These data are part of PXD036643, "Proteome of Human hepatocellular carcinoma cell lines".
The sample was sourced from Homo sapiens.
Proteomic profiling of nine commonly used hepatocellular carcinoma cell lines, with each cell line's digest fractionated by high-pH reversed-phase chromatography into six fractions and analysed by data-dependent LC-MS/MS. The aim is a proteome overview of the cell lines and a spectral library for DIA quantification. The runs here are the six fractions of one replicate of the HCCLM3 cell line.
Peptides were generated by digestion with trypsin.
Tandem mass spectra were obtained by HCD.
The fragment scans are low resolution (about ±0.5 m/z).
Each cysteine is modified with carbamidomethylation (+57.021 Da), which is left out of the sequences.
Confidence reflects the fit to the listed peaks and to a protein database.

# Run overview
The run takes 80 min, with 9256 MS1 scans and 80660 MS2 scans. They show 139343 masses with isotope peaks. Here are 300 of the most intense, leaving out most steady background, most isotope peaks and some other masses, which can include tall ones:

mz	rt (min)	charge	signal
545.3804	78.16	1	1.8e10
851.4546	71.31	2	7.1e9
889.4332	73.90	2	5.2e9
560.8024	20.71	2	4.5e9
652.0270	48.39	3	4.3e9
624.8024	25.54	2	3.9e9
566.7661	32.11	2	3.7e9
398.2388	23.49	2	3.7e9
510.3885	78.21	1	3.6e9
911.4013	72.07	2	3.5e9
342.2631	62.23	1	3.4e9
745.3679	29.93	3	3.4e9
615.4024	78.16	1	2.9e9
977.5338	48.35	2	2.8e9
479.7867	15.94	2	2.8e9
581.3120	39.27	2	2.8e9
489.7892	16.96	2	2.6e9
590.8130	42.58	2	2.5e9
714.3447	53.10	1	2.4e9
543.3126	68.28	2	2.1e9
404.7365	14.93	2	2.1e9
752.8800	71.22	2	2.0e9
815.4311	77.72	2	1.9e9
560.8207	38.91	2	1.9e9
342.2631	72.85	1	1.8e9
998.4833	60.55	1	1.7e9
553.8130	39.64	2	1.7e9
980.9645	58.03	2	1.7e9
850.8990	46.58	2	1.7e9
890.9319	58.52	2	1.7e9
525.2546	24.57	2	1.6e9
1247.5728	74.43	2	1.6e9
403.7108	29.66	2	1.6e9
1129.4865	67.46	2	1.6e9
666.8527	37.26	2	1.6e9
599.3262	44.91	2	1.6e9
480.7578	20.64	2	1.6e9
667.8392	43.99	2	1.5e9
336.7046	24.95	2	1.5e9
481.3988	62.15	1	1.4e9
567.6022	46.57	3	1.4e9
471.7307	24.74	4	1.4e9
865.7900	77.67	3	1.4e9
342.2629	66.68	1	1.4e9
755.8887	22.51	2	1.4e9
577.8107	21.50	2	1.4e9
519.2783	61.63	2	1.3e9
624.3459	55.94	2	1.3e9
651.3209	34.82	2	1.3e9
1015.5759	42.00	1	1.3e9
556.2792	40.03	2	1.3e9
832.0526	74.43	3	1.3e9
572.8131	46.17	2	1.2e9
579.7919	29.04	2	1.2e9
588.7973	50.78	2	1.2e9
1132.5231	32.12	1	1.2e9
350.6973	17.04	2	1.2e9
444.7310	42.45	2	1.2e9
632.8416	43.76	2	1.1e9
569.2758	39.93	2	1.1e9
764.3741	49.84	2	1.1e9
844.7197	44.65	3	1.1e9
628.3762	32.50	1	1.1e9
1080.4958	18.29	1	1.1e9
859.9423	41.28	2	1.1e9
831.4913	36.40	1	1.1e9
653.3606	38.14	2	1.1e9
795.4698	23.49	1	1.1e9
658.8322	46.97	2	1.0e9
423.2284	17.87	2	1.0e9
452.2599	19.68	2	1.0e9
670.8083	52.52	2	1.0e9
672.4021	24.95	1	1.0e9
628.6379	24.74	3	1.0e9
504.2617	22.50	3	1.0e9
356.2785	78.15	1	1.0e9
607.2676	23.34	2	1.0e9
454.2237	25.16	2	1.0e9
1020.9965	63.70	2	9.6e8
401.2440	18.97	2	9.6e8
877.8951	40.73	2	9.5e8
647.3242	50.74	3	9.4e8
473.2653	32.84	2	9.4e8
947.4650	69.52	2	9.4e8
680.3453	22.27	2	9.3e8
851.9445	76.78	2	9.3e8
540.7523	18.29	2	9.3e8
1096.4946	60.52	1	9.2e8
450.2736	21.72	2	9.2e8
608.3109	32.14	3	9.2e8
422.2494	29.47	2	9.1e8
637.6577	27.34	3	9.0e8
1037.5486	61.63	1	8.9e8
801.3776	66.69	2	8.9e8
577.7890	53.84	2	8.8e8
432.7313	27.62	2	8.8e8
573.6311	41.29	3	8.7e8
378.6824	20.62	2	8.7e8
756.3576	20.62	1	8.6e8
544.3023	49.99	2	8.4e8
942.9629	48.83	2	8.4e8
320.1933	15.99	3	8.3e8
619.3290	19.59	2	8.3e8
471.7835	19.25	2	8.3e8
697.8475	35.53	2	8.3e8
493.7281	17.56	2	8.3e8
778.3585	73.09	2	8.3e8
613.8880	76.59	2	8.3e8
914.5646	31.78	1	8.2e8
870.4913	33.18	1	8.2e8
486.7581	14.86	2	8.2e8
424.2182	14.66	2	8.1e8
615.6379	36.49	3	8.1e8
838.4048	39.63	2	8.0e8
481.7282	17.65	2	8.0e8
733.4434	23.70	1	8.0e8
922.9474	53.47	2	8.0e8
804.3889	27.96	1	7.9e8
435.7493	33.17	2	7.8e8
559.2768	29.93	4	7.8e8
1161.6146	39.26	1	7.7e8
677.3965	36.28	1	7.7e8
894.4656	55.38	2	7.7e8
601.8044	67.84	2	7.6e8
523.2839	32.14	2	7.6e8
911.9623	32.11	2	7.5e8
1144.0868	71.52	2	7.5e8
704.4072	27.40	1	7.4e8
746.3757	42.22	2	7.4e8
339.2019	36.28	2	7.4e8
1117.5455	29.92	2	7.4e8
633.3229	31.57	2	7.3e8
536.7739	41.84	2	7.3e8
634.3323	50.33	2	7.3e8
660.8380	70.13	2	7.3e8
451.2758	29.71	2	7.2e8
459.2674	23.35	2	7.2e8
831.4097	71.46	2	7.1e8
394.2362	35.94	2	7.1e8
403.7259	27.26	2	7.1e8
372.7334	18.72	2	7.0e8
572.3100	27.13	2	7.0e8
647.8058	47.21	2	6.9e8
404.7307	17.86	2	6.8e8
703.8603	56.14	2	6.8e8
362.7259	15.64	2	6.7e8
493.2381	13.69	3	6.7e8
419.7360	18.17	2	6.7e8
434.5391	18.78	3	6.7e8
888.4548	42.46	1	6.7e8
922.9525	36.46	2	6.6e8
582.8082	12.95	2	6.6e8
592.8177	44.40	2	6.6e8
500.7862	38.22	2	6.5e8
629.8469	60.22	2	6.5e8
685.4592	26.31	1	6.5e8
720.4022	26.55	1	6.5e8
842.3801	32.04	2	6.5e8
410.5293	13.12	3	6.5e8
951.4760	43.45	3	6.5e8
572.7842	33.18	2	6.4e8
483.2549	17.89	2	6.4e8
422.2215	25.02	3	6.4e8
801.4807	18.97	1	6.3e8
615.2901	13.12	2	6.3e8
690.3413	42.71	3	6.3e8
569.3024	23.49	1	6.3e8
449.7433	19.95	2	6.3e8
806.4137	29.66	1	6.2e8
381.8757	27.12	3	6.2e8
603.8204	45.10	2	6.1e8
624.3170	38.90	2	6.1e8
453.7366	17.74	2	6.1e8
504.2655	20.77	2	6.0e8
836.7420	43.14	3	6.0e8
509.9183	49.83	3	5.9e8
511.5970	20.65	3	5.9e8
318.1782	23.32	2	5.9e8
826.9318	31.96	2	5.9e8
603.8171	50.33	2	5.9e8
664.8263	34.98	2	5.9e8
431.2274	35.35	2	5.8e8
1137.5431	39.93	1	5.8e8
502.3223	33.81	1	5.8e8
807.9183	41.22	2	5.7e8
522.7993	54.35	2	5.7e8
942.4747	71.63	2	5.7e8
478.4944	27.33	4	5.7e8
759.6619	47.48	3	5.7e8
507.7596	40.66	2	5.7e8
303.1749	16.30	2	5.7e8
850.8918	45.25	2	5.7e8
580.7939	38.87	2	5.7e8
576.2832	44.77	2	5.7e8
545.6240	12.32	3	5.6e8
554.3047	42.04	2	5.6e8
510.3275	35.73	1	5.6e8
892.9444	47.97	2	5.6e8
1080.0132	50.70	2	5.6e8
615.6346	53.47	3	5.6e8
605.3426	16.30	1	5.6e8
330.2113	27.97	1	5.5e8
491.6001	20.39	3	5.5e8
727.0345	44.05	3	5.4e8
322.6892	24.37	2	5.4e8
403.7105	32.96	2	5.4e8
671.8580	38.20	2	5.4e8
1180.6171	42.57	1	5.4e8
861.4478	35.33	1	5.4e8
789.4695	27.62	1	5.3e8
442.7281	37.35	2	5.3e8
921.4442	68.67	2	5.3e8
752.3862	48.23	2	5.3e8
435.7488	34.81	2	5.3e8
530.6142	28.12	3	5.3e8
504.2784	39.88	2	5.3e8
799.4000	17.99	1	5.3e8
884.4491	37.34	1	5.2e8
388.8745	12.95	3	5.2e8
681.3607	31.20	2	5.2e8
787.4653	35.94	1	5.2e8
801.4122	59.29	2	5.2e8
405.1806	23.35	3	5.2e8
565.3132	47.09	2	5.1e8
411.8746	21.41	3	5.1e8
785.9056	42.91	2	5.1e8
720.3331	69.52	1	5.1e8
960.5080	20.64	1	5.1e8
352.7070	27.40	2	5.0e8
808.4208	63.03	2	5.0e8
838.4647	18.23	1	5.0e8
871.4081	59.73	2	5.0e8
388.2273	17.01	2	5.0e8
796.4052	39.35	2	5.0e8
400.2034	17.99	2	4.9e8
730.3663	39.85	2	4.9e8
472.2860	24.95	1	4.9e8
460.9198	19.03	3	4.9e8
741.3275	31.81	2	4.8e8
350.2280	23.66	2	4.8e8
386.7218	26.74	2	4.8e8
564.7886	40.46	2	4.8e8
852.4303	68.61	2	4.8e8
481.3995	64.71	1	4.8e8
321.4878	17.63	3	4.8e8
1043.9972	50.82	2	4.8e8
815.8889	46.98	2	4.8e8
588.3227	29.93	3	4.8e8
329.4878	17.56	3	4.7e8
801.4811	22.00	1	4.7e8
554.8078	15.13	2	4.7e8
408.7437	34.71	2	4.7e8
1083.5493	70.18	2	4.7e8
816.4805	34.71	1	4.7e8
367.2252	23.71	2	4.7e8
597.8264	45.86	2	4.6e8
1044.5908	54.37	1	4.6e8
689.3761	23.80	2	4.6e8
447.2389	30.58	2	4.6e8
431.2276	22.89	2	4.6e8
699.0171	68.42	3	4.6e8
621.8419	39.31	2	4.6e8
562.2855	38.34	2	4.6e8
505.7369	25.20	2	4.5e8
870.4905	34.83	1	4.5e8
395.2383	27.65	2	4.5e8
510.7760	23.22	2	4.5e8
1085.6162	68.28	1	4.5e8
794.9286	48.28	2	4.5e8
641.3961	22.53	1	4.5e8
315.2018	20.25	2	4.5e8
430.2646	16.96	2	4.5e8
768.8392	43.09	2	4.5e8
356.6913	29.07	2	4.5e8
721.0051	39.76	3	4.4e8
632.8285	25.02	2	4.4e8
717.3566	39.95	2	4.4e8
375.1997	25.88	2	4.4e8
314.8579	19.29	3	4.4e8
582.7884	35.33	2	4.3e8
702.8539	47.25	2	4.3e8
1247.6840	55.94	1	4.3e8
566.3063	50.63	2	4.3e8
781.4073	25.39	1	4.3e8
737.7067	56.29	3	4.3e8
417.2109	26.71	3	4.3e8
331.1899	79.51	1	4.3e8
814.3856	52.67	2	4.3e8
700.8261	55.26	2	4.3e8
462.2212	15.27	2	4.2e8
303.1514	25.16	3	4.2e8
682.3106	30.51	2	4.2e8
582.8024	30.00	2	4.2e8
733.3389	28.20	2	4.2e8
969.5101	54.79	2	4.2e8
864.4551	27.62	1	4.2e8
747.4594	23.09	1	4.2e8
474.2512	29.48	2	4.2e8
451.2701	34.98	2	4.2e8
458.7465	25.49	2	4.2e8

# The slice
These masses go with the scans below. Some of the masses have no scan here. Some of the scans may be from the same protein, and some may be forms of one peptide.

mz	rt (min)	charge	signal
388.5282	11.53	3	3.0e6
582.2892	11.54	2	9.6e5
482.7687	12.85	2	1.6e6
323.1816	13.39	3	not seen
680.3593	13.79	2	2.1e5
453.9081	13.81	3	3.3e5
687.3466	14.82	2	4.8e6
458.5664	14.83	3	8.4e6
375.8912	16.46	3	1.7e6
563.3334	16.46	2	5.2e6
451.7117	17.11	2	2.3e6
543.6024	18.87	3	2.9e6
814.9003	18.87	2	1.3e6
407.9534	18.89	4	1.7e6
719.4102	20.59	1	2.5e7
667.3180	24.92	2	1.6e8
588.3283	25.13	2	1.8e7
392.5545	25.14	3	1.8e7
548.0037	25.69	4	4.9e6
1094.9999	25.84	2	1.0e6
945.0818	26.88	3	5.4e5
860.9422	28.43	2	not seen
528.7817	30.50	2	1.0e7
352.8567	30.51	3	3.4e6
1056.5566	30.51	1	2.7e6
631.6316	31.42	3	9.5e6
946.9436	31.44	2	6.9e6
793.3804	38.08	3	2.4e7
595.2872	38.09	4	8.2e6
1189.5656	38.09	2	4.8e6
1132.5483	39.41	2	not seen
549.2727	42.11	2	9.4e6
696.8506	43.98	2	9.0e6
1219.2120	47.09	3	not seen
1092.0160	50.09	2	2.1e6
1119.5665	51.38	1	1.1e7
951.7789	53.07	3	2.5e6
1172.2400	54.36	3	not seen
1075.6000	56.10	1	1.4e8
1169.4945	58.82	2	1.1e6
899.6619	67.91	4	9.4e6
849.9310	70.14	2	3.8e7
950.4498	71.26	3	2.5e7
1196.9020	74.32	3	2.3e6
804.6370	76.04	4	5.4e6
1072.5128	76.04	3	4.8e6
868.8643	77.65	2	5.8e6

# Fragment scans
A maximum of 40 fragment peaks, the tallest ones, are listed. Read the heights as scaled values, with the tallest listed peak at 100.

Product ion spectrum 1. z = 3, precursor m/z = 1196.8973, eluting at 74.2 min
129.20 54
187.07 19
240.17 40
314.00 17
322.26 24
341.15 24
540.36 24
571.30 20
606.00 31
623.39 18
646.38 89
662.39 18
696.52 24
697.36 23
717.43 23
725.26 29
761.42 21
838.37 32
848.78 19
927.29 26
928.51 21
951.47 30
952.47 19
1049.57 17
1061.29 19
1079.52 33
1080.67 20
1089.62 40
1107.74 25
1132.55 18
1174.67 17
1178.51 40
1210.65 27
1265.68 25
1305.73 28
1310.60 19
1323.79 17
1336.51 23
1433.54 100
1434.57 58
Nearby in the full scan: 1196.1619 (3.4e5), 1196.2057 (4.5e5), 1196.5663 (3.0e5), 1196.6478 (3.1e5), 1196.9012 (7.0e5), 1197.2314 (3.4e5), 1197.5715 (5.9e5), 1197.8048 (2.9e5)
Interpretation: DVMQNHLLQMLCLVAMEKPASTNSDDVRDEK as its M+1 isotope
Certainty: 80%
Other candidates: something else 20%
Fragment annotation: y1-H2O 129.20 | a2 187.07 | b9++ 540.36 | b5-NH3 571.30 | b10++ 606.00 | y5 646.38 | b11++ 662.39 | y13++ 717.43 | b6 725.26 | y6 761.42 | b7 838.37 | b14++ 848.78 | b8 951.47 | b8 M+1 952.47 | b9 1079.52 | b9 M+1 1080.67 | y10 1178.51 | b10 1210.65 | y11 1265.68 | b11-H2O 1305.73 | y23-NH3++ or y23-H2O++ 1310.60 | b11 1323.79 | y12 1336.51 | y13 1433.54 | y13 M+1 1434.57

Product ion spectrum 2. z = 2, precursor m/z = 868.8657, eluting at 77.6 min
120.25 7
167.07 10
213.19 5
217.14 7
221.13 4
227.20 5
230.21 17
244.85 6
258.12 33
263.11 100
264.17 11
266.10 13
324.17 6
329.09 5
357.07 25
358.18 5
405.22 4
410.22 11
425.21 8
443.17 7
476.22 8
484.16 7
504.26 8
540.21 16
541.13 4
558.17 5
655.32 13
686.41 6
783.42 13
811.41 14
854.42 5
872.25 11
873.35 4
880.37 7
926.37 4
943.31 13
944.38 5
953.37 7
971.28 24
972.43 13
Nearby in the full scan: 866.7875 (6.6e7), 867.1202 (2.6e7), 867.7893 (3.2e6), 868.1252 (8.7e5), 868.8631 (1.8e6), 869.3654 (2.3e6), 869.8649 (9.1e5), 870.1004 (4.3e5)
Interpretation: CPPETDDGVPCVFPF
Certainty: 90%
Fragment annotation: a2 230.21 | b2 258.12 | y2 263.11 | y3 410.22 | b4 484.16 | b8-H2O 854.42 | b8 872.25 | b8 M+1 873.35 | a9 943.31 | b9-H2O 953.37 | b9 971.28 | b9 M+1 972.43

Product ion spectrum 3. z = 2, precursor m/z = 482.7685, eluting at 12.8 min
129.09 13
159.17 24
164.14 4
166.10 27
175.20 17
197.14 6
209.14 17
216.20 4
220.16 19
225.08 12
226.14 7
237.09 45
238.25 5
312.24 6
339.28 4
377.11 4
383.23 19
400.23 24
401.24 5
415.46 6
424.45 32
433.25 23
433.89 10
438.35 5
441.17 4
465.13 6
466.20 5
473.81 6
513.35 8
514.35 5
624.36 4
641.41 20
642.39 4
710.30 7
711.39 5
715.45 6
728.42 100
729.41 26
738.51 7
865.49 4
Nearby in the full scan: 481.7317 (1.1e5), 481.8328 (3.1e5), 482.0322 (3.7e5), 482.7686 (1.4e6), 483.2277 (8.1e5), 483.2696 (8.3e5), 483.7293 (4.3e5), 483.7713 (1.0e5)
Interpretation: VHSQIPQR
Certainty: 99%
Fragment annotation: y1 175.20 | a2 209.14 | b2-NH3 220.16 | b2 237.09 | y3-NH3 383.23 | y3 400.23 | y3 M+1 401.24 | y7-H2O++ 424.45 | y7++ 433.25 | precursor-H2O++ 473.81 | y4 513.35 | y5-NH3 624.36 | y5 641.41 | y5 M+1 642.39 | y6 728.42 | y6 M+1 729.41 | y7 865.49

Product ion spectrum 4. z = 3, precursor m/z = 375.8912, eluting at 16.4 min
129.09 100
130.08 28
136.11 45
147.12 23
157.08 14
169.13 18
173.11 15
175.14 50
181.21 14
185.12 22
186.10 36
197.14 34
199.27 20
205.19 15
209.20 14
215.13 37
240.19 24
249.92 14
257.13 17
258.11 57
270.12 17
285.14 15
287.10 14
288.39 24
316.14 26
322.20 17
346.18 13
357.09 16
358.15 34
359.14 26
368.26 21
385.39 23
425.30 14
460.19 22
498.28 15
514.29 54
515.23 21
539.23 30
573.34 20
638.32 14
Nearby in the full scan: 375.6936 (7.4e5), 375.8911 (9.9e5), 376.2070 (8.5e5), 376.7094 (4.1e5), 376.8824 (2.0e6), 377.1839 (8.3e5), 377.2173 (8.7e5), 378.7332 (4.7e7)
Interpretation: EILAGKPAAQK
Certainty: 95%
Fragment annotation: y1-H2O 129.09 | y1 147.12 | a2 or y6+++ 215.13 | y6++ 322.20 | y3 346.18 | y5 514.29 | y5 M+1 515.23

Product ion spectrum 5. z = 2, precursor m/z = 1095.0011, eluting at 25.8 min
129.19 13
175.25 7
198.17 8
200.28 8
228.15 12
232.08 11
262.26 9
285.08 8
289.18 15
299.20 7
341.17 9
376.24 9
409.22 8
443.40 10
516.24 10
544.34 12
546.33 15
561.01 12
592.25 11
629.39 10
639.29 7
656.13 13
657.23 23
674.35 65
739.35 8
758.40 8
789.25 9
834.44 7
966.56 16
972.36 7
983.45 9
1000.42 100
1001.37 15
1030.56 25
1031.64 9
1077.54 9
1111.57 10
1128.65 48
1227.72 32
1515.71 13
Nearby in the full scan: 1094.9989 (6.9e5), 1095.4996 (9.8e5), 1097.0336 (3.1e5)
Interpretation: ACSGANICQVKPNDQHFSR
Certainty: 99%
Fragment annotation: y1 175.25 | b2 232.08 | y2 262.26 | b4 376.24 | y3 409.22 | b6-NH3 544.34 | y4 546.33 | b7-NH3 657.23 | y5 or b7 674.35 | y6 789.25 | b8 834.44 | y8-NH3 983.45 | y8 1000.42 | y8 M+1 1001.37 | y9-NH3 1111.57 | y9 1128.65 | y10 1227.72 | y12 or b14 1515.71

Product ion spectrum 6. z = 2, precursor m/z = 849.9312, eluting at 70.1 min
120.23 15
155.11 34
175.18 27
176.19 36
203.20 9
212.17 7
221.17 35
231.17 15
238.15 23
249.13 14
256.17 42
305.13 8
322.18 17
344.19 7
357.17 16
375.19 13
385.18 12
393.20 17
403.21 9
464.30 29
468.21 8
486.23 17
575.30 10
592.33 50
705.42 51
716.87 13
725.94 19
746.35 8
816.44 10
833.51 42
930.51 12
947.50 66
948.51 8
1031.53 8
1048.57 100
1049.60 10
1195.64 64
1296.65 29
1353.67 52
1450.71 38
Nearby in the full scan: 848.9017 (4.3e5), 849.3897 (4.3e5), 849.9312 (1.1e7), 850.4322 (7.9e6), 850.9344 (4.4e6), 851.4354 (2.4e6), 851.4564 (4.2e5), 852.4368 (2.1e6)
Interpretation: FTPGTFTNQIQAAFR
Certainty: 99%
Fragment annotation: y1 175.18 | a2 221.17 | b2-H2O 231.17 | b2 249.13 | y2-NH3 305.13 | y2 322.18 | y6-H2O++ 344.19 | a4 or y3-H2O 375.19 | b4-H2O 385.18 | y3 393.20 | b4 403.21 | y4 464.30 | b5-H2O 486.23 | y5-NH3 575.30 | y5 592.33 | y6 705.42 | y13-H2O++ 716.87 | y13++ 725.94 | y7-NH3 816.44 | y7 833.51 | y8-NH3 930.51 | y8 947.50 | y8 M+1 948.51 | y9-NH3 1031.53 | y9 1048.57 | y9 M+1 1049.60 | y10 1195.64 | y11 1296.65 | y12 1353.67 | y13 1450.71

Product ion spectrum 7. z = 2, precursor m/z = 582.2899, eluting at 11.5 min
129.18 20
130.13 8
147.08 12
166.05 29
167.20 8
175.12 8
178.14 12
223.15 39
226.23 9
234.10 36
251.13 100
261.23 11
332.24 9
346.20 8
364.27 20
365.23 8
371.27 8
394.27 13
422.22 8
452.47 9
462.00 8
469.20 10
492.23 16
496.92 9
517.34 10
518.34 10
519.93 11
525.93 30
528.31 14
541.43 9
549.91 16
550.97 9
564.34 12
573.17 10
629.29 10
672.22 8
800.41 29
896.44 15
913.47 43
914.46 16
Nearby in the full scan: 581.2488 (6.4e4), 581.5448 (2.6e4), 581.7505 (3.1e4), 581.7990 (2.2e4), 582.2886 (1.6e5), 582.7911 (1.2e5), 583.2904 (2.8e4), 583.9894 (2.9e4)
Interpretation: LHIGNHCANK
Certainty: 99%
Fragment annotation: y1-H2O 129.18 | y1 147.08 | a2 223.15 | b2 251.13 | y2 261.23 | y3 332.24 | b3-H2O 346.20 | b3 364.27 | b8++ 452.47 | y4 492.23 | b5-H2O 517.34 | b5-NH3 518.34 | y9++ 525.93 | precursor-H2O++ 573.17 | y5 629.29 | y7 800.41 | y8-NH3 896.44 | y8 913.47 | y8 M+1 914.46

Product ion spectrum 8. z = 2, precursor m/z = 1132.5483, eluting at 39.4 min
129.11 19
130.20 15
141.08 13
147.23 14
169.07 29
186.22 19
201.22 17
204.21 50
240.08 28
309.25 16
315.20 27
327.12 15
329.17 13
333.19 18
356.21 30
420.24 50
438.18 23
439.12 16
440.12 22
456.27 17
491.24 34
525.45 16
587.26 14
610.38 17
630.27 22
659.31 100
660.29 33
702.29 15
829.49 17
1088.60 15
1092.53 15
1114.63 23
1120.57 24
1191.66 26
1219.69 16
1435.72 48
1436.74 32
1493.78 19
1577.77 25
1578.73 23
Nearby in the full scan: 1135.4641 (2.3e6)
Interpretation: AQRPTATYCAVTDGIPAASEGK
Certainty: 90%
Fragment annotation: y1-H2O 129.11 | y1 147.23 | y2-H2O 186.22 | y2 204.21 | y3-H2O 315.20 | y3 333.19 | b3 356.21 | y4 420.24 | y5 491.24 | b11++ 610.38 | y7 659.31 | y7 M+1 660.29 | y9 829.49 | a10 1092.53 | b10 1120.57 | a11 1191.66 | b11 1219.69 | b13 1435.72 | b13 M+1 1436.74 | a15 1577.77

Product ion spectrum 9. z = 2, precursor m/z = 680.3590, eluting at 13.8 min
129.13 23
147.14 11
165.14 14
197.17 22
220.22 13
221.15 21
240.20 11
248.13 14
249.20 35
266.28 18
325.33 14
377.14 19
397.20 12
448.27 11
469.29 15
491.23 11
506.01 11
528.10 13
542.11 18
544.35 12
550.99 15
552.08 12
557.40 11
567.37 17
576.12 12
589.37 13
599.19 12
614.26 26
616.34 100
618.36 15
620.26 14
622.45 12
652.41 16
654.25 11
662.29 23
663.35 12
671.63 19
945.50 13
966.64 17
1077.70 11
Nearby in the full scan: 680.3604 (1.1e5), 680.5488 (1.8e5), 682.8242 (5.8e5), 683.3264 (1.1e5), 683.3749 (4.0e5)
Interpretation: QHQAQLQEHIK
Certainty: 99%
Fragment annotation: y1-H2O 129.13 | y1 147.14 | b2-H2O 248.13 | b2-NH3 249.20 | b2 266.28 | b3-NH3 377.14 | y3 397.20 | b4-NH3 or y7++ 448.27 | b9++ 550.99 | b5-NH3 576.12 | y10++ 616.34 | y5 654.25 | precursor-H2O++ 671.63 | b8-H2O 945.50 | y8 966.64

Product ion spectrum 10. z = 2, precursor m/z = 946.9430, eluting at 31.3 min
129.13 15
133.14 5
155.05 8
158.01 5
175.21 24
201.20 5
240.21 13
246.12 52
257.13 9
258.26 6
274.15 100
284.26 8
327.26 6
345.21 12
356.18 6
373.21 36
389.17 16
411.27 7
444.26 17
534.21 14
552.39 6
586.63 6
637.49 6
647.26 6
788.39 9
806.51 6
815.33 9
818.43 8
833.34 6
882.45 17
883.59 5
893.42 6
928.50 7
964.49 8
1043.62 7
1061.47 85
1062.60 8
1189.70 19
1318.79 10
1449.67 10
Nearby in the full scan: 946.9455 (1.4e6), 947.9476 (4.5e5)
Interpretation: CLVAMEKPASTNSDDVR
Certainty: 99%
Fragment annotation: a1 133.14 | y1-NH3 158.01 | y1 175.21 | a2 246.12 | y2-NH3 or b2-NH3 257.13 | b2 or y2 274.15 | a3 345.21 | b3-NH3 356.18 | b3 373.21 | y3 389.17 | b4 444.26 | y7-H2O 788.39 | y7 806.51 | b7-NH3 815.33 | y8 893.42 | y9 964.49 | y10-H2O 1043.62 | y10 1061.47 | y10 M+1 1062.60 | y11 1189.70 | y12 1318.79 | y13 1449.67

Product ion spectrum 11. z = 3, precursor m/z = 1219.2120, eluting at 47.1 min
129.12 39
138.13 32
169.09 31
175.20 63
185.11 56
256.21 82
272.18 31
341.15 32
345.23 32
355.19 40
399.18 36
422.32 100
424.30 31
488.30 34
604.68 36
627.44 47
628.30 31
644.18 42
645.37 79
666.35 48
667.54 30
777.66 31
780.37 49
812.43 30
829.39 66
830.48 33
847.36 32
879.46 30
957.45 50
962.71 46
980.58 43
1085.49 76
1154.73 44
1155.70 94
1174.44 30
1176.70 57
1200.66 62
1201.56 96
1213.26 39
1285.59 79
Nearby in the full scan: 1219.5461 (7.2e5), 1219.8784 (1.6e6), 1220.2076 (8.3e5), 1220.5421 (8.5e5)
Interpretation: AIALCHNVTPVYESN[Deamidated]GVTDQAEAEKQYEDSCR
Certainty: 80%
Other candidates: AIALCHNVTPVYESNGVTDQ[Deamidated]AEAEKQYEDSCR 5%; something else 15%
Fragment annotation, assuming the first: y1 175.20 | b2 185.11 | b3 256.21 | y3 422.32 | y5 666.35 | b7 780.37 | y6 829.39 | y6 M+1 830.48 | b8 879.46 | y7 957.45 | b9 980.58 | y8 1085.49 | b11 1176.70 | y10 1285.59

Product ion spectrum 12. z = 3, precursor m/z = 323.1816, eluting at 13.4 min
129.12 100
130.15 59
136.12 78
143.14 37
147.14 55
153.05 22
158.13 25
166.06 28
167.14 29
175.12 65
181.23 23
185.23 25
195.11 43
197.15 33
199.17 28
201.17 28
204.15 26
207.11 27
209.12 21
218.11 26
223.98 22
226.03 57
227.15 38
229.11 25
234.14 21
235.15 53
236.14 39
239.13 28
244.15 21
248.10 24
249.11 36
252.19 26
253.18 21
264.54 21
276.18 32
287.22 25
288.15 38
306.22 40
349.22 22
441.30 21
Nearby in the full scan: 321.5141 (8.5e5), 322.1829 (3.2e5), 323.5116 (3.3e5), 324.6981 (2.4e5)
Interpretation: LVSEHVQR
Certainty: 35%
Other candidates: something else 65%
Fragment annotation: y1-NH3 158.13 | y1 175.12 | a2 185.23

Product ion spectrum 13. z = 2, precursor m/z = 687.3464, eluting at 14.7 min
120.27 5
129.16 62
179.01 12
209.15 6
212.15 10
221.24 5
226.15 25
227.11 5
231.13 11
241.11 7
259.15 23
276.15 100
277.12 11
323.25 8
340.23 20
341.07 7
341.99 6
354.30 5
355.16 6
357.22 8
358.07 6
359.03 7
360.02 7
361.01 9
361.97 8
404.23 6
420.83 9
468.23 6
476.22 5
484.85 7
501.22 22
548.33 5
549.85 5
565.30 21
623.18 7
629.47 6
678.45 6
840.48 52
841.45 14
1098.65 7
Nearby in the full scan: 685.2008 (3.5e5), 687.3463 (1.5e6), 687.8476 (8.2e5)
Interpretation: EEFKPNKPKPC
Certainty: 99%
Fragment annotation: immonium F 120.27 | y1 179.01 | a2 231.13 | b2-H2O 241.11 | b2 259.15 | y2 276.15 | y3 404.23 | y7++ 420.83 | y8++ 484.85 | y4 501.22 | y5 629.47 | precursor-H2O++ 678.45 | y7 840.48 | y7 M+1 841.45

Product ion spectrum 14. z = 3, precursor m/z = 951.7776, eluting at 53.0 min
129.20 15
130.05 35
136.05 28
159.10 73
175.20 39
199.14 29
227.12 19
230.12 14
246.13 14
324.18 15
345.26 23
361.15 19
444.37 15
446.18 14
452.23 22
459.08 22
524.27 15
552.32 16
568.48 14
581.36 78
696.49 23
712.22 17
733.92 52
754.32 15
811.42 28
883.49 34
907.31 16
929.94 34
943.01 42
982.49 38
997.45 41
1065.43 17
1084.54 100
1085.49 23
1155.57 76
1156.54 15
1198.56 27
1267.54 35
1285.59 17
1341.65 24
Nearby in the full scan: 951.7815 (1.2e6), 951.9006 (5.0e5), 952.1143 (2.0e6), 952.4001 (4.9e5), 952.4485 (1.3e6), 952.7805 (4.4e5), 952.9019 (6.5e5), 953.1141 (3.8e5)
Interpretation: LLSTHSDEVTDSINWASGEDDHVVAR
Certainty: 99%
Fragment annotation: immonium W 159.10 | y1 175.20 | a2 199.14 | b2 227.12 | y2 246.13 | y3 345.26 | y4 444.37 | b5 552.32 | y5 581.36 | y6 696.49 | b7 754.32 | y7 811.42 | b8 883.49 | b9 982.49 | y9 997.45 | y10 1084.54 | y10 M+1 1085.49 | y11 1155.57 | y11 M+1 1156.54 | b11 1198.56 | b12-H2O 1267.54 | b12 1285.59 | y12 1341.65

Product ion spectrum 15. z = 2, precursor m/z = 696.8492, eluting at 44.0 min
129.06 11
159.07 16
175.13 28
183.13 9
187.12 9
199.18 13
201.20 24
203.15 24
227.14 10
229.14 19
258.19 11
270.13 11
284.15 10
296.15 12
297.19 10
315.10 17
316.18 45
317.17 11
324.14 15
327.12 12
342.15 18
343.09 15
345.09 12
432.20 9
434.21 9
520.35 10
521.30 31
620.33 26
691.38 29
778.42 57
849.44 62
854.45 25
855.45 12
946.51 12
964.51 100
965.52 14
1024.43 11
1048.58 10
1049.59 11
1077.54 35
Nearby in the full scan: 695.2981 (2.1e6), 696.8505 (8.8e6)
Interpretation: SDLLDASAVSATSR
Certainty: 99%
Fragment annotation: y1 or a2 175.13 | b2 203.15 | b3 316.18 | y4 434.21 | y5 521.30 | y6 620.33 | y7 691.38 | y8 778.42 | y9 849.44 | b9-H2O 854.45 | b9-H2O M+1 855.45 | y10-H2O 946.51 | y10 964.51 | y10 M+1 965.52 | y11 1077.54

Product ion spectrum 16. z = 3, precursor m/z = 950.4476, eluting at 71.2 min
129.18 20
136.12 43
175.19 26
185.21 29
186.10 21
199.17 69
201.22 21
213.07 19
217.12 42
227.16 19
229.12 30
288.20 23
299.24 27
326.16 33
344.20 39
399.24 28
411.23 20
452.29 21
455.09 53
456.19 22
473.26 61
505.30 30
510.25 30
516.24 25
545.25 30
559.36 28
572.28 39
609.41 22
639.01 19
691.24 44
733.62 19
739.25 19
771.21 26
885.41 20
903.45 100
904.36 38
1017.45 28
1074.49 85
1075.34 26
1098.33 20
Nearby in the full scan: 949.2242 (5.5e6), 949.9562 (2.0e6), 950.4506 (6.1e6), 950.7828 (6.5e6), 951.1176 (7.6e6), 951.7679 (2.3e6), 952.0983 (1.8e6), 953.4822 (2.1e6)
Interpretation: CISEVQANNVVLGQYVGNPDGEGEATK as its M+1 isotope
Certainty: 30%
Other candidates: CISEVQAN[Deamidated]NVVLGQYVGNPDGEGEATK 10%; CISEVQANN[Deamidated]VVLGQYVGNPDGEGEATK 10%; something else 50%
Fragment annotation, assuming the first: y1-H2O 129.18 | immonium Y 136.12 | y9++ 452.29 | y5 505.30 | y7 691.24 | b8-NH3 or y9-H2O 885.41 | y9 903.45 | y9 M+1 904.36 | y10 1017.45 | y11 1074.49 | y11 M+1 1075.34

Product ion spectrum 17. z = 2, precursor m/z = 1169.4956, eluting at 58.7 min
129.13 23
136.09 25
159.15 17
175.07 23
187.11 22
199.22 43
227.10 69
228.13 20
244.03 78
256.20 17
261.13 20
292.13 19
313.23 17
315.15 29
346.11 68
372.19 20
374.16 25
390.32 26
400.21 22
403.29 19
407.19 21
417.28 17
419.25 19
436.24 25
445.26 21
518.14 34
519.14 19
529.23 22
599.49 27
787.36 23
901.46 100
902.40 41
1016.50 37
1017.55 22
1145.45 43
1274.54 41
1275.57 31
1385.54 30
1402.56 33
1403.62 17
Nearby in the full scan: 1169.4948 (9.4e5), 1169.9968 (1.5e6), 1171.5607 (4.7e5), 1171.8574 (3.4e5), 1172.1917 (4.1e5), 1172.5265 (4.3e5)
Interpretation: DAGVGFPEYQEEDNSTYNFR
Certainty: 99%
Fragment annotation: immonium Y 136.09 | a2 159.15 | y1 175.07 | b2 187.11 | b3 244.03 | a4 315.15 | a5 372.19 | b5 400.21 | y3-NH3 419.25 | y3 436.24 | b6-H2O 529.23 | y4 599.49 | y6 787.36 | y7 901.46 | y7 M+1 902.40 | y8 1016.50 | y8 M+1 1017.55 | y9 1145.45 | y10 1274.54 | y10 M+1 1275.57 | y11-NH3 1385.54 | y11 1402.56 | y11 M+1 1403.62

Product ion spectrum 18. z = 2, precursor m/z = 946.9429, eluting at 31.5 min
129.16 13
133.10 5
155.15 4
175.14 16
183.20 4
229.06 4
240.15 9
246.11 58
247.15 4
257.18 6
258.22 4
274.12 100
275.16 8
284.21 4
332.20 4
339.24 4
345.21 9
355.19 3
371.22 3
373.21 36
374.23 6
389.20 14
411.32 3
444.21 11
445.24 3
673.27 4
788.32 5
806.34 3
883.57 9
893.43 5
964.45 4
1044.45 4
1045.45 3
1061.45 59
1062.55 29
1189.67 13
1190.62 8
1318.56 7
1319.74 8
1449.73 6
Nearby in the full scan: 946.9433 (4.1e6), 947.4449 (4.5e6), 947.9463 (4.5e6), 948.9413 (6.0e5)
Same precursor as scan 10 and at about the same time. Shared peaks include scan 10's y3, y7, y8, y9, y10, y11, y12 and y13.
Interpretation: CLVAMEKPASTNSDDVR
Certainty: 99%
Fragment annotation: a1 133.10 | y1 175.14 | a2 246.11 | y2-NH3 257.18 | b2 or y2 274.12 | a3 345.21 | b3-H2O 355.19 | y3-H2O 371.22 | b3 373.21 | b3 M+1 374.23 | y3 389.20 | b4 444.21 | b4 M+1 445.24 | y7-H2O 788.32 | y7 806.34 | y8 893.43 | y9 964.45 | y10-NH3 1044.45 | y10 1061.45 | y10 M+1 1062.55 | y11 1189.67 | y11 M+1 1190.62 | y12 1318.56 | y13 1449.73

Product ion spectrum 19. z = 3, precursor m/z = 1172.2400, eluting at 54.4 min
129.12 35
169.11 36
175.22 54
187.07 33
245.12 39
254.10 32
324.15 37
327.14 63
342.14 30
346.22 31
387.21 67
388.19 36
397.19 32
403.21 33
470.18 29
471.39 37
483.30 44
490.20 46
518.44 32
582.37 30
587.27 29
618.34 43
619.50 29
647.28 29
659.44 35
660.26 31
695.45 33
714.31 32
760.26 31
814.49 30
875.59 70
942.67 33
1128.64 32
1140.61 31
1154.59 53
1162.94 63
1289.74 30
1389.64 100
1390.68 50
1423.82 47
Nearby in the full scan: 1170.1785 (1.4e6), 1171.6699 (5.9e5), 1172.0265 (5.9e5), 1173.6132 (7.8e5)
Interpretation: EGLNSVIKPTQYKPVPDEEPN[Deamidated]STDVEETLER
Certainty: 30%
Other candidates: EGLNSVIKPTQYKPVPDEEPNSTDVEETLER as its M+1 isotope 25%; EGLN[Deamidated]SVIKPTQYKPVPDEEPNSTDVEETLER 5%; EGLNSVIKPTQ[Deamidated]YKPVPDEEPNSTDVEETLER 5%; something else 35%
Fragment annotation, assuming the first: b2-H2O 169.11 | y1 175.22 | b2 187.07 | b9++ 470.18 | b5-H2O 483.30 | y4 518.44 | b6-H2O 582.37 | y5 647.28 | b7-H2O 695.45 | y7 875.59

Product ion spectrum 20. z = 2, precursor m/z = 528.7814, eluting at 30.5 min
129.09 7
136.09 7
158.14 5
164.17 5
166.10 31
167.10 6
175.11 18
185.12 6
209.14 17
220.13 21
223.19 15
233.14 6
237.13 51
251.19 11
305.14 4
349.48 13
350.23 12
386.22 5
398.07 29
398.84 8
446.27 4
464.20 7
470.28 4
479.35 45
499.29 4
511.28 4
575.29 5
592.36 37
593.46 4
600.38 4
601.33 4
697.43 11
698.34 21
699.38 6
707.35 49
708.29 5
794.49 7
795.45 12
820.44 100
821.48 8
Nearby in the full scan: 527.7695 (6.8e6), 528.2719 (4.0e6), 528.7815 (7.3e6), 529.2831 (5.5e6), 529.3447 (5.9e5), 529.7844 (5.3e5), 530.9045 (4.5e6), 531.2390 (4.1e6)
Interpretation: VHLDQAAFR
Certainty: 99%
Fragment annotation: y1-NH3 158.14 | y1 175.11 | a2 209.14 | b2-NH3 220.13 | b2 237.13 | y2-NH3 305.14 | b3 350.23 | y4-H2O 446.27 | y4 464.20 | y8-H2O++ 470.28 | y8++ 479.35 | y5 592.36 | y6 707.35 | y6 M+1 708.29 | y7 820.44 | y7 M+1 821.48

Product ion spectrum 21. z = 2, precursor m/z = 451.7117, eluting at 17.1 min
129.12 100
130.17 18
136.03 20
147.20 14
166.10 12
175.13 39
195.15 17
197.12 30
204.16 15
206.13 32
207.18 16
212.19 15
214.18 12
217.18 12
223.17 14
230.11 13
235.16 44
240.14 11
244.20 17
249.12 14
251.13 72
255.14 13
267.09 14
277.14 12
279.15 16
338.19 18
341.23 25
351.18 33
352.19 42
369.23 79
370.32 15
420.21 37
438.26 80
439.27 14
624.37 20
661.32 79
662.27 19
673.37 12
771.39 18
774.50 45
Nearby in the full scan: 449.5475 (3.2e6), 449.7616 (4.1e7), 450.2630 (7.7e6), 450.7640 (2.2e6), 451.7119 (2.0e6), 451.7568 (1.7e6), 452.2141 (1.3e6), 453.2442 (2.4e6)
Interpretation: MFADPHGK
Certainty: 99%
Fragment annotation: y1-H2O 129.12 | y1 147.20 | y2 204.16 | a2 251.13 | y5++ 277.14 | b2 279.15 | y3 341.23 | y4 438.26 | y4 M+1 439.27 | y6 624.37 | y7 771.39

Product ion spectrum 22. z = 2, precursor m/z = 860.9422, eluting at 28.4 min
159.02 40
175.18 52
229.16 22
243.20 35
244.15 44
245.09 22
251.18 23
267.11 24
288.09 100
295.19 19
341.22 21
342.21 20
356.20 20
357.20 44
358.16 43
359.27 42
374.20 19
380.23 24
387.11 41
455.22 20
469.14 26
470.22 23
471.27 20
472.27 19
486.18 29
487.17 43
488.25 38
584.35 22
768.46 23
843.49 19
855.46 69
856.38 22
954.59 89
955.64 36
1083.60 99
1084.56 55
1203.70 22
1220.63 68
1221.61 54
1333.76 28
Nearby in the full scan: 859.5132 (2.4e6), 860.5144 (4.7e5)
Interpretation: TGEVLHEVSNGSVVHR as its M+1 isotope
Certainty: 99%
Fragment annotation: b2 159.02 | y1 175.18 | b3 288.09 | y2-NH3 295.19 | b4 387.11 | y7 768.46 | y8 855.46 | y8 M+1 856.38 | y9 954.59 | y9 M+1 955.64 | y10 1083.60 | y10 M+1 1084.56 | y11-NH3 1203.70 | y11 1220.63 | y11 M+1 1221.61 | y12 1333.76

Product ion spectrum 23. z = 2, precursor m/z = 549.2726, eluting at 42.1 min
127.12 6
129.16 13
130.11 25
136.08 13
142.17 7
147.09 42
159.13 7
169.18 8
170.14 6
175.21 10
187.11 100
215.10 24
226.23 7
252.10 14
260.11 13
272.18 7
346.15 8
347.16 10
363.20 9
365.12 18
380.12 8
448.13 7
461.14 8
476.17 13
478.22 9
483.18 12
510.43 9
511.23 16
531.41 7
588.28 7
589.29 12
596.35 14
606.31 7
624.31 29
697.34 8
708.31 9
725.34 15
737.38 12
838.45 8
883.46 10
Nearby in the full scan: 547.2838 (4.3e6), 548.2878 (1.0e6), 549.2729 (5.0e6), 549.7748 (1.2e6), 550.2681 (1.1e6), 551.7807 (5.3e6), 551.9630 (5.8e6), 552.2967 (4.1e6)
Interpretation: DVMQNHLLQ
Certainty: 99%
Fragment annotation: y1-H2O 129.16 | y1-NH3 130.11 | y1 147.09 | a2 187.11 | b2 215.10 | y2 260.11 | b3 346.15 | b6++ 363.20 | y4 510.43 | b5 588.28 | y5-H2O 606.31 | y5 624.31 | a6 697.34 | b6-NH3 708.31 | b6 725.34 | b7 838.45 | y7 883.46

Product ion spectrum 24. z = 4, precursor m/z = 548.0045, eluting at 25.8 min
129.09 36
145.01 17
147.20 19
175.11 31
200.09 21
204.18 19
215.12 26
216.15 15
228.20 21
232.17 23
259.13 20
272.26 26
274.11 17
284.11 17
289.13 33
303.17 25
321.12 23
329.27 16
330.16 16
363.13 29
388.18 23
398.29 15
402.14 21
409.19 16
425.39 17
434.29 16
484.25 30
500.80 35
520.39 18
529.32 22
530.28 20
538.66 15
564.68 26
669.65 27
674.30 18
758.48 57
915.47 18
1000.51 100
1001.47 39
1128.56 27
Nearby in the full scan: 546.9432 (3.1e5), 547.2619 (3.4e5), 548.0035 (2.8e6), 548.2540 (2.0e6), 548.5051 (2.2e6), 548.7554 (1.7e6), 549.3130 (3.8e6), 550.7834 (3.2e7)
The same neutral mass as scan 5, in a different charge state and at about the same time. The peaks in common include scan 5's b2, y1, y3, y8 and y9.
Interpretation: ACSGANICQVKPNDQHFSR
Certainty: 90%
Fragment annotation: y1 175.11 | a2 204.18 | b2 232.17 | y3 409.19 | y8++ 500.80 | y4-NH3 529.32 | y9++ 564.68 | y5 or b7 674.30 | y12++ or b14++ 758.48 | y8 1000.51 | y8 M+1 1001.47 | y9 1128.56

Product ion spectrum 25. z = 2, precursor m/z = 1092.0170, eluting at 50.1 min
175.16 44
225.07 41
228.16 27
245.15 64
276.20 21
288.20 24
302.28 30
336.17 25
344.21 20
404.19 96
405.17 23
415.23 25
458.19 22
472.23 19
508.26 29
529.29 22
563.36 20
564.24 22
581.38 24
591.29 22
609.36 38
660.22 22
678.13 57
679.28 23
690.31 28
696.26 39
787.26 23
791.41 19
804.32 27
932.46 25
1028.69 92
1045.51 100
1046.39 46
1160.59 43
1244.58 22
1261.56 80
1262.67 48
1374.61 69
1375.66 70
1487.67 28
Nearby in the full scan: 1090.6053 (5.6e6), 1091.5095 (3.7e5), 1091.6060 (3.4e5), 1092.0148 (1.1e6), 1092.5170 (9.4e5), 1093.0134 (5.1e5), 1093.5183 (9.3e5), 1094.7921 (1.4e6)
Interpretation: EDVQHSIITDLQNGNDQTR
Certainty: 99%
Fragment annotation: y1 175.16 | b2 245.15 | y2 276.20 | b3 344.21 | y3 404.19 | y3 M+1 405.17 | b4 472.23 | b5-H2O 591.29 | b5 609.36 | y6 690.31 | b6 696.26 | y7-NH3 787.26 | b7-H2O 791.41 | y7 804.32 | y8 932.46 | y9 1045.51 | y9 M+1 1046.39 | y10 1160.59 | y11-NH3 1244.58 | y11 1261.56 | y11 M+1 1262.67 | y12 1374.61 | y12 M+1 1375.66 | y13 1487.67

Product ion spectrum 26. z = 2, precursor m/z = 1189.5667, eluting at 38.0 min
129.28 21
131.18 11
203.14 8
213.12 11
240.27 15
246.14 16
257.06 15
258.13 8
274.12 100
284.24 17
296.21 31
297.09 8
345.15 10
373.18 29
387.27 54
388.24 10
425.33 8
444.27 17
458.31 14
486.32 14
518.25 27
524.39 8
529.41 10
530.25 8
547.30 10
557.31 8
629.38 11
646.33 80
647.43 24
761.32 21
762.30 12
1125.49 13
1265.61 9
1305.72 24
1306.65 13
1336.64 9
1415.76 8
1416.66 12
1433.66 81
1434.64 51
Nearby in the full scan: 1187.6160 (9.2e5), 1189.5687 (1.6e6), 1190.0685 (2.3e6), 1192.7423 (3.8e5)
Interpretation: LCLVAMEKPASTNSDDVRDEK
Certainty: 99%
Fragment annotation: a2 246.14 | b2-NH3 257.06 | b2 274.12 | y3-H2O 373.18 | b3 387.27 | b3 M+1 388.24 | a4 458.31 | b4 486.32 | a5 529.41 | y4 547.30 | b5 557.31 | y5-NH3 629.38 | y5 646.33 | y5 M+1 647.43 | y6 761.32 | y6 M+1 762.30 | y11 1265.61 | y12 1336.64 | b13 1415.76 | y13-NH3 1416.66 | y13 1433.66 | y13 M+1 1434.64

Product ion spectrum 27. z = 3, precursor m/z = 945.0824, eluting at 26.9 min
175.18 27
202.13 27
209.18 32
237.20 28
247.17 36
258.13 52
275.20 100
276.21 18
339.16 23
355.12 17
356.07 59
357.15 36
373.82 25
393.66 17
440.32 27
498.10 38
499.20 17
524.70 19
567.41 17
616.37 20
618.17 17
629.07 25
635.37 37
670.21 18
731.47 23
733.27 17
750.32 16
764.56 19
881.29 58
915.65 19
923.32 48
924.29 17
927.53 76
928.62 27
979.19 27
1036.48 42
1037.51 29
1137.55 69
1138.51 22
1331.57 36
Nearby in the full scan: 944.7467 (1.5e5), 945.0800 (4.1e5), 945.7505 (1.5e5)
Interpretation: HHVELDQQNGEVDGHTICQHCYR as its M+1 isotope
Certainty: 98%
Fragment annotation: y1 175.18 | a2 247.17 | b2 275.20 | y3 498.10 | b5 616.37 | y4-NH3 618.17 | y4 635.37 | b6 731.47 | y12-H2O++ 764.56 | y6 923.32 | y6 M+1 924.29 | y7 1036.48 | y7 M+1 1037.51 | y8 1137.55 | y8 M+1 1138.51 | y10 1331.57

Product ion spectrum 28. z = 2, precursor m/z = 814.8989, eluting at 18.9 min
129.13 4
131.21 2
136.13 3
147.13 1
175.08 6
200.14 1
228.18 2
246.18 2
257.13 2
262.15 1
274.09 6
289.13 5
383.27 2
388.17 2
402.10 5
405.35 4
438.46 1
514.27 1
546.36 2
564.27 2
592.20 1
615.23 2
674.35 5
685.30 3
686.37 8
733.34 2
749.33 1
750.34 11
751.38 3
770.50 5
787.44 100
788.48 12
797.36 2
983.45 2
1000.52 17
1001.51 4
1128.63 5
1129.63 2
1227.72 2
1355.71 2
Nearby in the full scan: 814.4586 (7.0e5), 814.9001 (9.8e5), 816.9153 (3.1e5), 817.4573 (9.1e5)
Relative to scan 5, this peptide measures about 560.20 Da lighter. Recurring here: scan 5's y1, y2, y4, y8, y9 and y10. Moved by the same mass: scan 5's b8 to 274.09 (b2 here).
Interpretation: ICQVKPNDQHFSR
Certainty: 99%
Fragment annotation: y1 175.08 | b2-NH3 257.13 | y2 262.15 | b2 274.09 | b3 402.10 | y4 546.36 | y5 674.35 | y12-NH3++ 750.34 | y8 1000.52 | y8 M+1 1001.51 | y9 1128.63 | y9 M+1 1129.63 | y10 1227.72

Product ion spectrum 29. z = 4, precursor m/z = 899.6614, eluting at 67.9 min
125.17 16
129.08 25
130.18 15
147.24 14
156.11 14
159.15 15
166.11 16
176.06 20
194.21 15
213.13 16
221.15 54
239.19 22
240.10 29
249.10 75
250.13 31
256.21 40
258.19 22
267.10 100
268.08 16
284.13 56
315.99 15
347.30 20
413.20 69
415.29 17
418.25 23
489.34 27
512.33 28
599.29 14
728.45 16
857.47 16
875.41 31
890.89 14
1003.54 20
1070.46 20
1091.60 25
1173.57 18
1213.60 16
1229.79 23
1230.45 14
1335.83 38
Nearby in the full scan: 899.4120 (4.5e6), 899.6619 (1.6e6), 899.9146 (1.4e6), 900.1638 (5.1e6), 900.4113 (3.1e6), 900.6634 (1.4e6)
Interpretation: EHPWEVM[Oxidation]PDLYFYRDPEEIEKEEQAAAEK as its M+1 isotope
Certainty: 40%
Other candidates: something else 60%
Fragment annotation: y1-H2O 129.08 | y1 147.24 | immonium W 159.15 | a2 239.19 | b2-H2O 249.10 | y2-H2O 258.19 | b2 267.10 | y3 347.30 | y4 418.25 | y5 489.34 | y6-H2O 599.29 | y7-H2O or y18+++ 728.45 | y8-H2O 857.47 | y8 875.41 | y22+++ 890.89 | y9 1003.54 | y18++ 1091.60 | y20++ 1229.79 | y22++ 1335.83

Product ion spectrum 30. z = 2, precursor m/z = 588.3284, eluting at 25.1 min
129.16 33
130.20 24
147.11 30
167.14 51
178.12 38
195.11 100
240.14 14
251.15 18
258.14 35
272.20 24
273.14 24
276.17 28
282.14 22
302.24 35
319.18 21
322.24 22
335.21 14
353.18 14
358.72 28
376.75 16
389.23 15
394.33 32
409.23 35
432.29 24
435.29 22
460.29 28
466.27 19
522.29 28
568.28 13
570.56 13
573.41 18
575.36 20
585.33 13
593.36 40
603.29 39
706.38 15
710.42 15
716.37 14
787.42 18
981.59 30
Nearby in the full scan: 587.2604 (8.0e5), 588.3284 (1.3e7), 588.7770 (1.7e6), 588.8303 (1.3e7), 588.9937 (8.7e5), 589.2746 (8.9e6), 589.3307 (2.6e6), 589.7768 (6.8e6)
Interpretation: GHSALHIAIEK
Certainty: 99%
Fragment annotation: y1-H2O 129.16 | y1 147.11 | a2 167.14 | b2 195.11 | y2-H2O 258.14 | y2 276.17 | b3 282.14 | b6++ 302.24 | b4-H2O 335.21 | b4 353.18 | b7++ 358.72 | y3 389.23 | b8++ 394.33 | y4 460.29 | b5 466.27 | y5 573.41 | a6 575.36 | b6-H2O 585.33 | b6 603.29 | y6 710.42 | b7 716.37 | b8 787.42 | y9 981.59

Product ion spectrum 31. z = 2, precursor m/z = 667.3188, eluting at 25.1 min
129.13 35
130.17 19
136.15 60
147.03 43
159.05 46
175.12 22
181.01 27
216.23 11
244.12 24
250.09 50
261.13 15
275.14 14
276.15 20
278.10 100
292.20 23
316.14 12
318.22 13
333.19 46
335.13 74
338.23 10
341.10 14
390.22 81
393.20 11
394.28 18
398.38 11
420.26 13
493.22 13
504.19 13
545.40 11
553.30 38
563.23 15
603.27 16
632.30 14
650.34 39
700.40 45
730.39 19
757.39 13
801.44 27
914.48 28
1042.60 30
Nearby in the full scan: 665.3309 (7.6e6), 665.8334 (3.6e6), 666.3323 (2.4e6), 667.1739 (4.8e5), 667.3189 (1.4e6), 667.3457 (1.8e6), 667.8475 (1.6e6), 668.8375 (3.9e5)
Interpretation: QYQQQIHM[Oxidation]NK
Certainty: 99%
Fragment annotation: y1-H2O 129.13 | immonium Y 136.15 | y1 147.03 | y2-NH3 244.12 | y2 261.13 | b2-NH3 275.14 | b2 292.20 | y3-H2O 390.22 | b3 420.26 | y4 545.40 | y9++ 603.27 | y7 914.48 | y8 1042.60

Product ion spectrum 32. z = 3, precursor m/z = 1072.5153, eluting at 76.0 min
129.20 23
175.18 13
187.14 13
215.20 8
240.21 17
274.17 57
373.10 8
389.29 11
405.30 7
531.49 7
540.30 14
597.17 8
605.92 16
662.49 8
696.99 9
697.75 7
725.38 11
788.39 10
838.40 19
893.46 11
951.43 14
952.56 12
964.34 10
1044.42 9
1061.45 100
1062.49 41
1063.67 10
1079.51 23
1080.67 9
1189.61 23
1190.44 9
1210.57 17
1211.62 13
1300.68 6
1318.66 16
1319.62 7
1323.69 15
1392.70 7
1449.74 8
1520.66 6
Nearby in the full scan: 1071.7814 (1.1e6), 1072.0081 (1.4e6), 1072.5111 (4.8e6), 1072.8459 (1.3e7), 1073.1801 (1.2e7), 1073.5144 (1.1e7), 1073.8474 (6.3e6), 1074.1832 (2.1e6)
Compared with scan 10, this peptide measures about 1322.65 Da heavier. Recurring here: scan 10's y1, y3, y8, y9, y10, y11, y12 and y13.
Interpretation: DVMQNHLLQMLCLVAMEKPASTNSDDVR
Certainty: 99%
Fragment annotation: y1 175.18 | a2 187.14 | b2 215.20 | y2 274.17 | y3 389.29 | b9++ 540.30 | b10++ 605.92 | b11++ 662.49 | b6 or y13++ 725.38 | y7-H2O 788.39 | b7 838.40 | y8 893.46 | b8 951.43 | y9 964.34 | y10-NH3 1044.42 | y10 1061.45 | y10 M+1 1062.49 | b9 1079.51 | b9 M+1 1080.67 | y11 1189.61 | y11 M+1 1190.44 | b10 1210.57 | b10 M+1 1211.62 | y12-H2O 1300.68 | y12 1318.66 | y12 M+1 1319.62 | b11 1323.69 | y13 1449.74 | y14 1520.66

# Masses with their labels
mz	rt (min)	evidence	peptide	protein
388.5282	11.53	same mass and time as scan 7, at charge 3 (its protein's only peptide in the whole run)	LHIGNHCANK	EIF2AK3 (rests on one peptide)
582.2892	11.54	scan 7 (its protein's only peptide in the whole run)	LHIGNHCANK	EIF2AK3 (rests on one peptide)
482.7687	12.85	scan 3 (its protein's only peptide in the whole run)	VHSQIPQR	DENND4B (rests on one peptide)
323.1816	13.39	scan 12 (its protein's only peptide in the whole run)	LVSEHVQR (only a guess)	ALMS1, if the peptide is right (rests on one peptide)
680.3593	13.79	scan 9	QHQAQLQEHIK	HDAC9
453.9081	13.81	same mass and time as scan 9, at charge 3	QHQAQLQEHIK	HDAC9
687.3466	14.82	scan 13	EEFKPNKPKPC	XRN2
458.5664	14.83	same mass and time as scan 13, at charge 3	EEFKPNKPKPC	XRN2
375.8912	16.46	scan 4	EILAGKPAAQK	STX10
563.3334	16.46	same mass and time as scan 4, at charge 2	EILAGKPAAQK	STX10
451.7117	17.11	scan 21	MFADPHGK	CLASP2
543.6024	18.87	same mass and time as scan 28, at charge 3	ICQVKPNDQHFSR	IGF2R
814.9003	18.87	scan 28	ICQVKPNDQHFSR	IGF2R
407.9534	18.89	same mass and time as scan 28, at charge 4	ICQVKPNDQHFSR	IGF2R
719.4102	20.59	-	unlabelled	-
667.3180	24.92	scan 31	QYQQQIHM[Oxidation]NK	HDAC9
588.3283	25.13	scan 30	GHSALHIAIEK	TRPV2
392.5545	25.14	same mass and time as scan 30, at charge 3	GHSALHIAIEK	TRPV2
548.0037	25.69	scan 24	ACSGANICQVKPNDQHFSR	IGF2R
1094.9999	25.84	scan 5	ACSGANICQVKPNDQHFSR	IGF2R
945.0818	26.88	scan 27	HHVELDQQNGEVDGHTICQHCYR as its M+1 isotope	POGZ
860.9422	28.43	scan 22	TGEVLHEVSNGSVVHR as its M+1 isotope	ZMYM3
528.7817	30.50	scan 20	VHLDQAAFR	XRN2
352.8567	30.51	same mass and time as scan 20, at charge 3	VHLDQAAFR	XRN2
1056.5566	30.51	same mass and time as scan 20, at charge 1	VHLDQAAFR	XRN2
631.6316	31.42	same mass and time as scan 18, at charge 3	CLVAMEKPASTNSDDVR	G6PD
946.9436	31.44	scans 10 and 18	CLVAMEKPASTNSDDVR	G6PD
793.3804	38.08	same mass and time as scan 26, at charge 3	LCLVAMEKPASTNSDDVRDEK	G6PD
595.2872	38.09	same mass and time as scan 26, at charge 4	LCLVAMEKPASTNSDDVRDEK	G6PD
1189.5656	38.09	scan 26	LCLVAMEKPASTNSDDVRDEK	G6PD
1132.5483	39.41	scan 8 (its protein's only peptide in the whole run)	AQRPTATYCAVTDGIPAASEGK	RPUSD3 (rests on one peptide)
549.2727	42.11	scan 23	DVMQNHLLQ	G6PD
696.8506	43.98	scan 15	SDLLDASAVSATSR	STX10
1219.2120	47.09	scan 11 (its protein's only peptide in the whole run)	AIALCHNVTPVYESN[Deamidated]GVTDQAEAEKQYEDSCR (uncertain)	ATP9A (rests on one peptide)
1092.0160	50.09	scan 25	EDVQHSIITDLQNGNDQTR	POLD1
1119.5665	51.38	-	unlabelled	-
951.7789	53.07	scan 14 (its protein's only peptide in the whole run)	LLSTHSDEVTDSINWASGEDDHVVAR	PEX13 (rests on one peptide)
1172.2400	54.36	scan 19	EGLNSVIKPTQYKPVPDEEPN[Deamidated]STDVEETLER (only a guess)	TMOD1, if the peptide is right
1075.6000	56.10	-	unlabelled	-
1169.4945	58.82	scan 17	DAGVGFPEYQEEDNSTYNFR	IGF2R
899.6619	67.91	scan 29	EHPWEVM[Oxidation]PDLYFYRDPEEIEKEEQAAAEK as its M+1 isotope (only a guess)	RPSA (or a close relative), if the peptide is right
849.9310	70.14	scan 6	FTPGTFTNQIQAAFR	RPSA
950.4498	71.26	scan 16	CISEVQANNVVLGQYVGNPDGEGEATK as its M+1 isotope (only a guess)	G6PD, if the peptide is right
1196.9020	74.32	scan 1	DVMQNHLLQMLCLVAMEKPASTNSDDVRDEK as its M+1 isotope (uncertain)	G6PD, if the peptide is right
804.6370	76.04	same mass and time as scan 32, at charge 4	DVMQNHLLQMLCLVAMEKPASTNSDDVR	G6PD
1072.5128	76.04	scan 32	DVMQNHLLQMLCLVAMEKPASTNSDDVR	G6PD
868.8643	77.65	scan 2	CPPETDDGVPCVFPF	IGF2R

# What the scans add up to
- Scans 2, 5, 17, 24 and 28: 4 peptides of Cation-independent mannose-6-phosphate receptor (IGF2R, P11717). These scans cover residues 734-753, 1893-1907 and 2187-2205 of its 2491 residues.
- Scans 4 and 15: 2 peptides of Syntaxin-10 (STX10, O60499). These scans cover residues 121-131 and 134-147 of its 249 residues.
- Scans 9 and 31: 2 peptides of Histone deacetylase 9 (HDAC9, Q9UKV0). These scans cover residues 78-88 and 477-486 of its 1011 residues.
- Scans 10, 18, 23, 26 and 32: 4 peptides of Glucose-6-phosphate 1-dehydrogenase (G6PD, P11413). These scans cover residues 258-288 of its 515 residues. Scans 1 and 16 may belong here too.
- Scans 13 and 20: 2 peptides of 5'-3' exoribonuclease 2 (XRN2, Q9H0D6). These scans cover residues 253-263 and 808-816 of its 950 residues.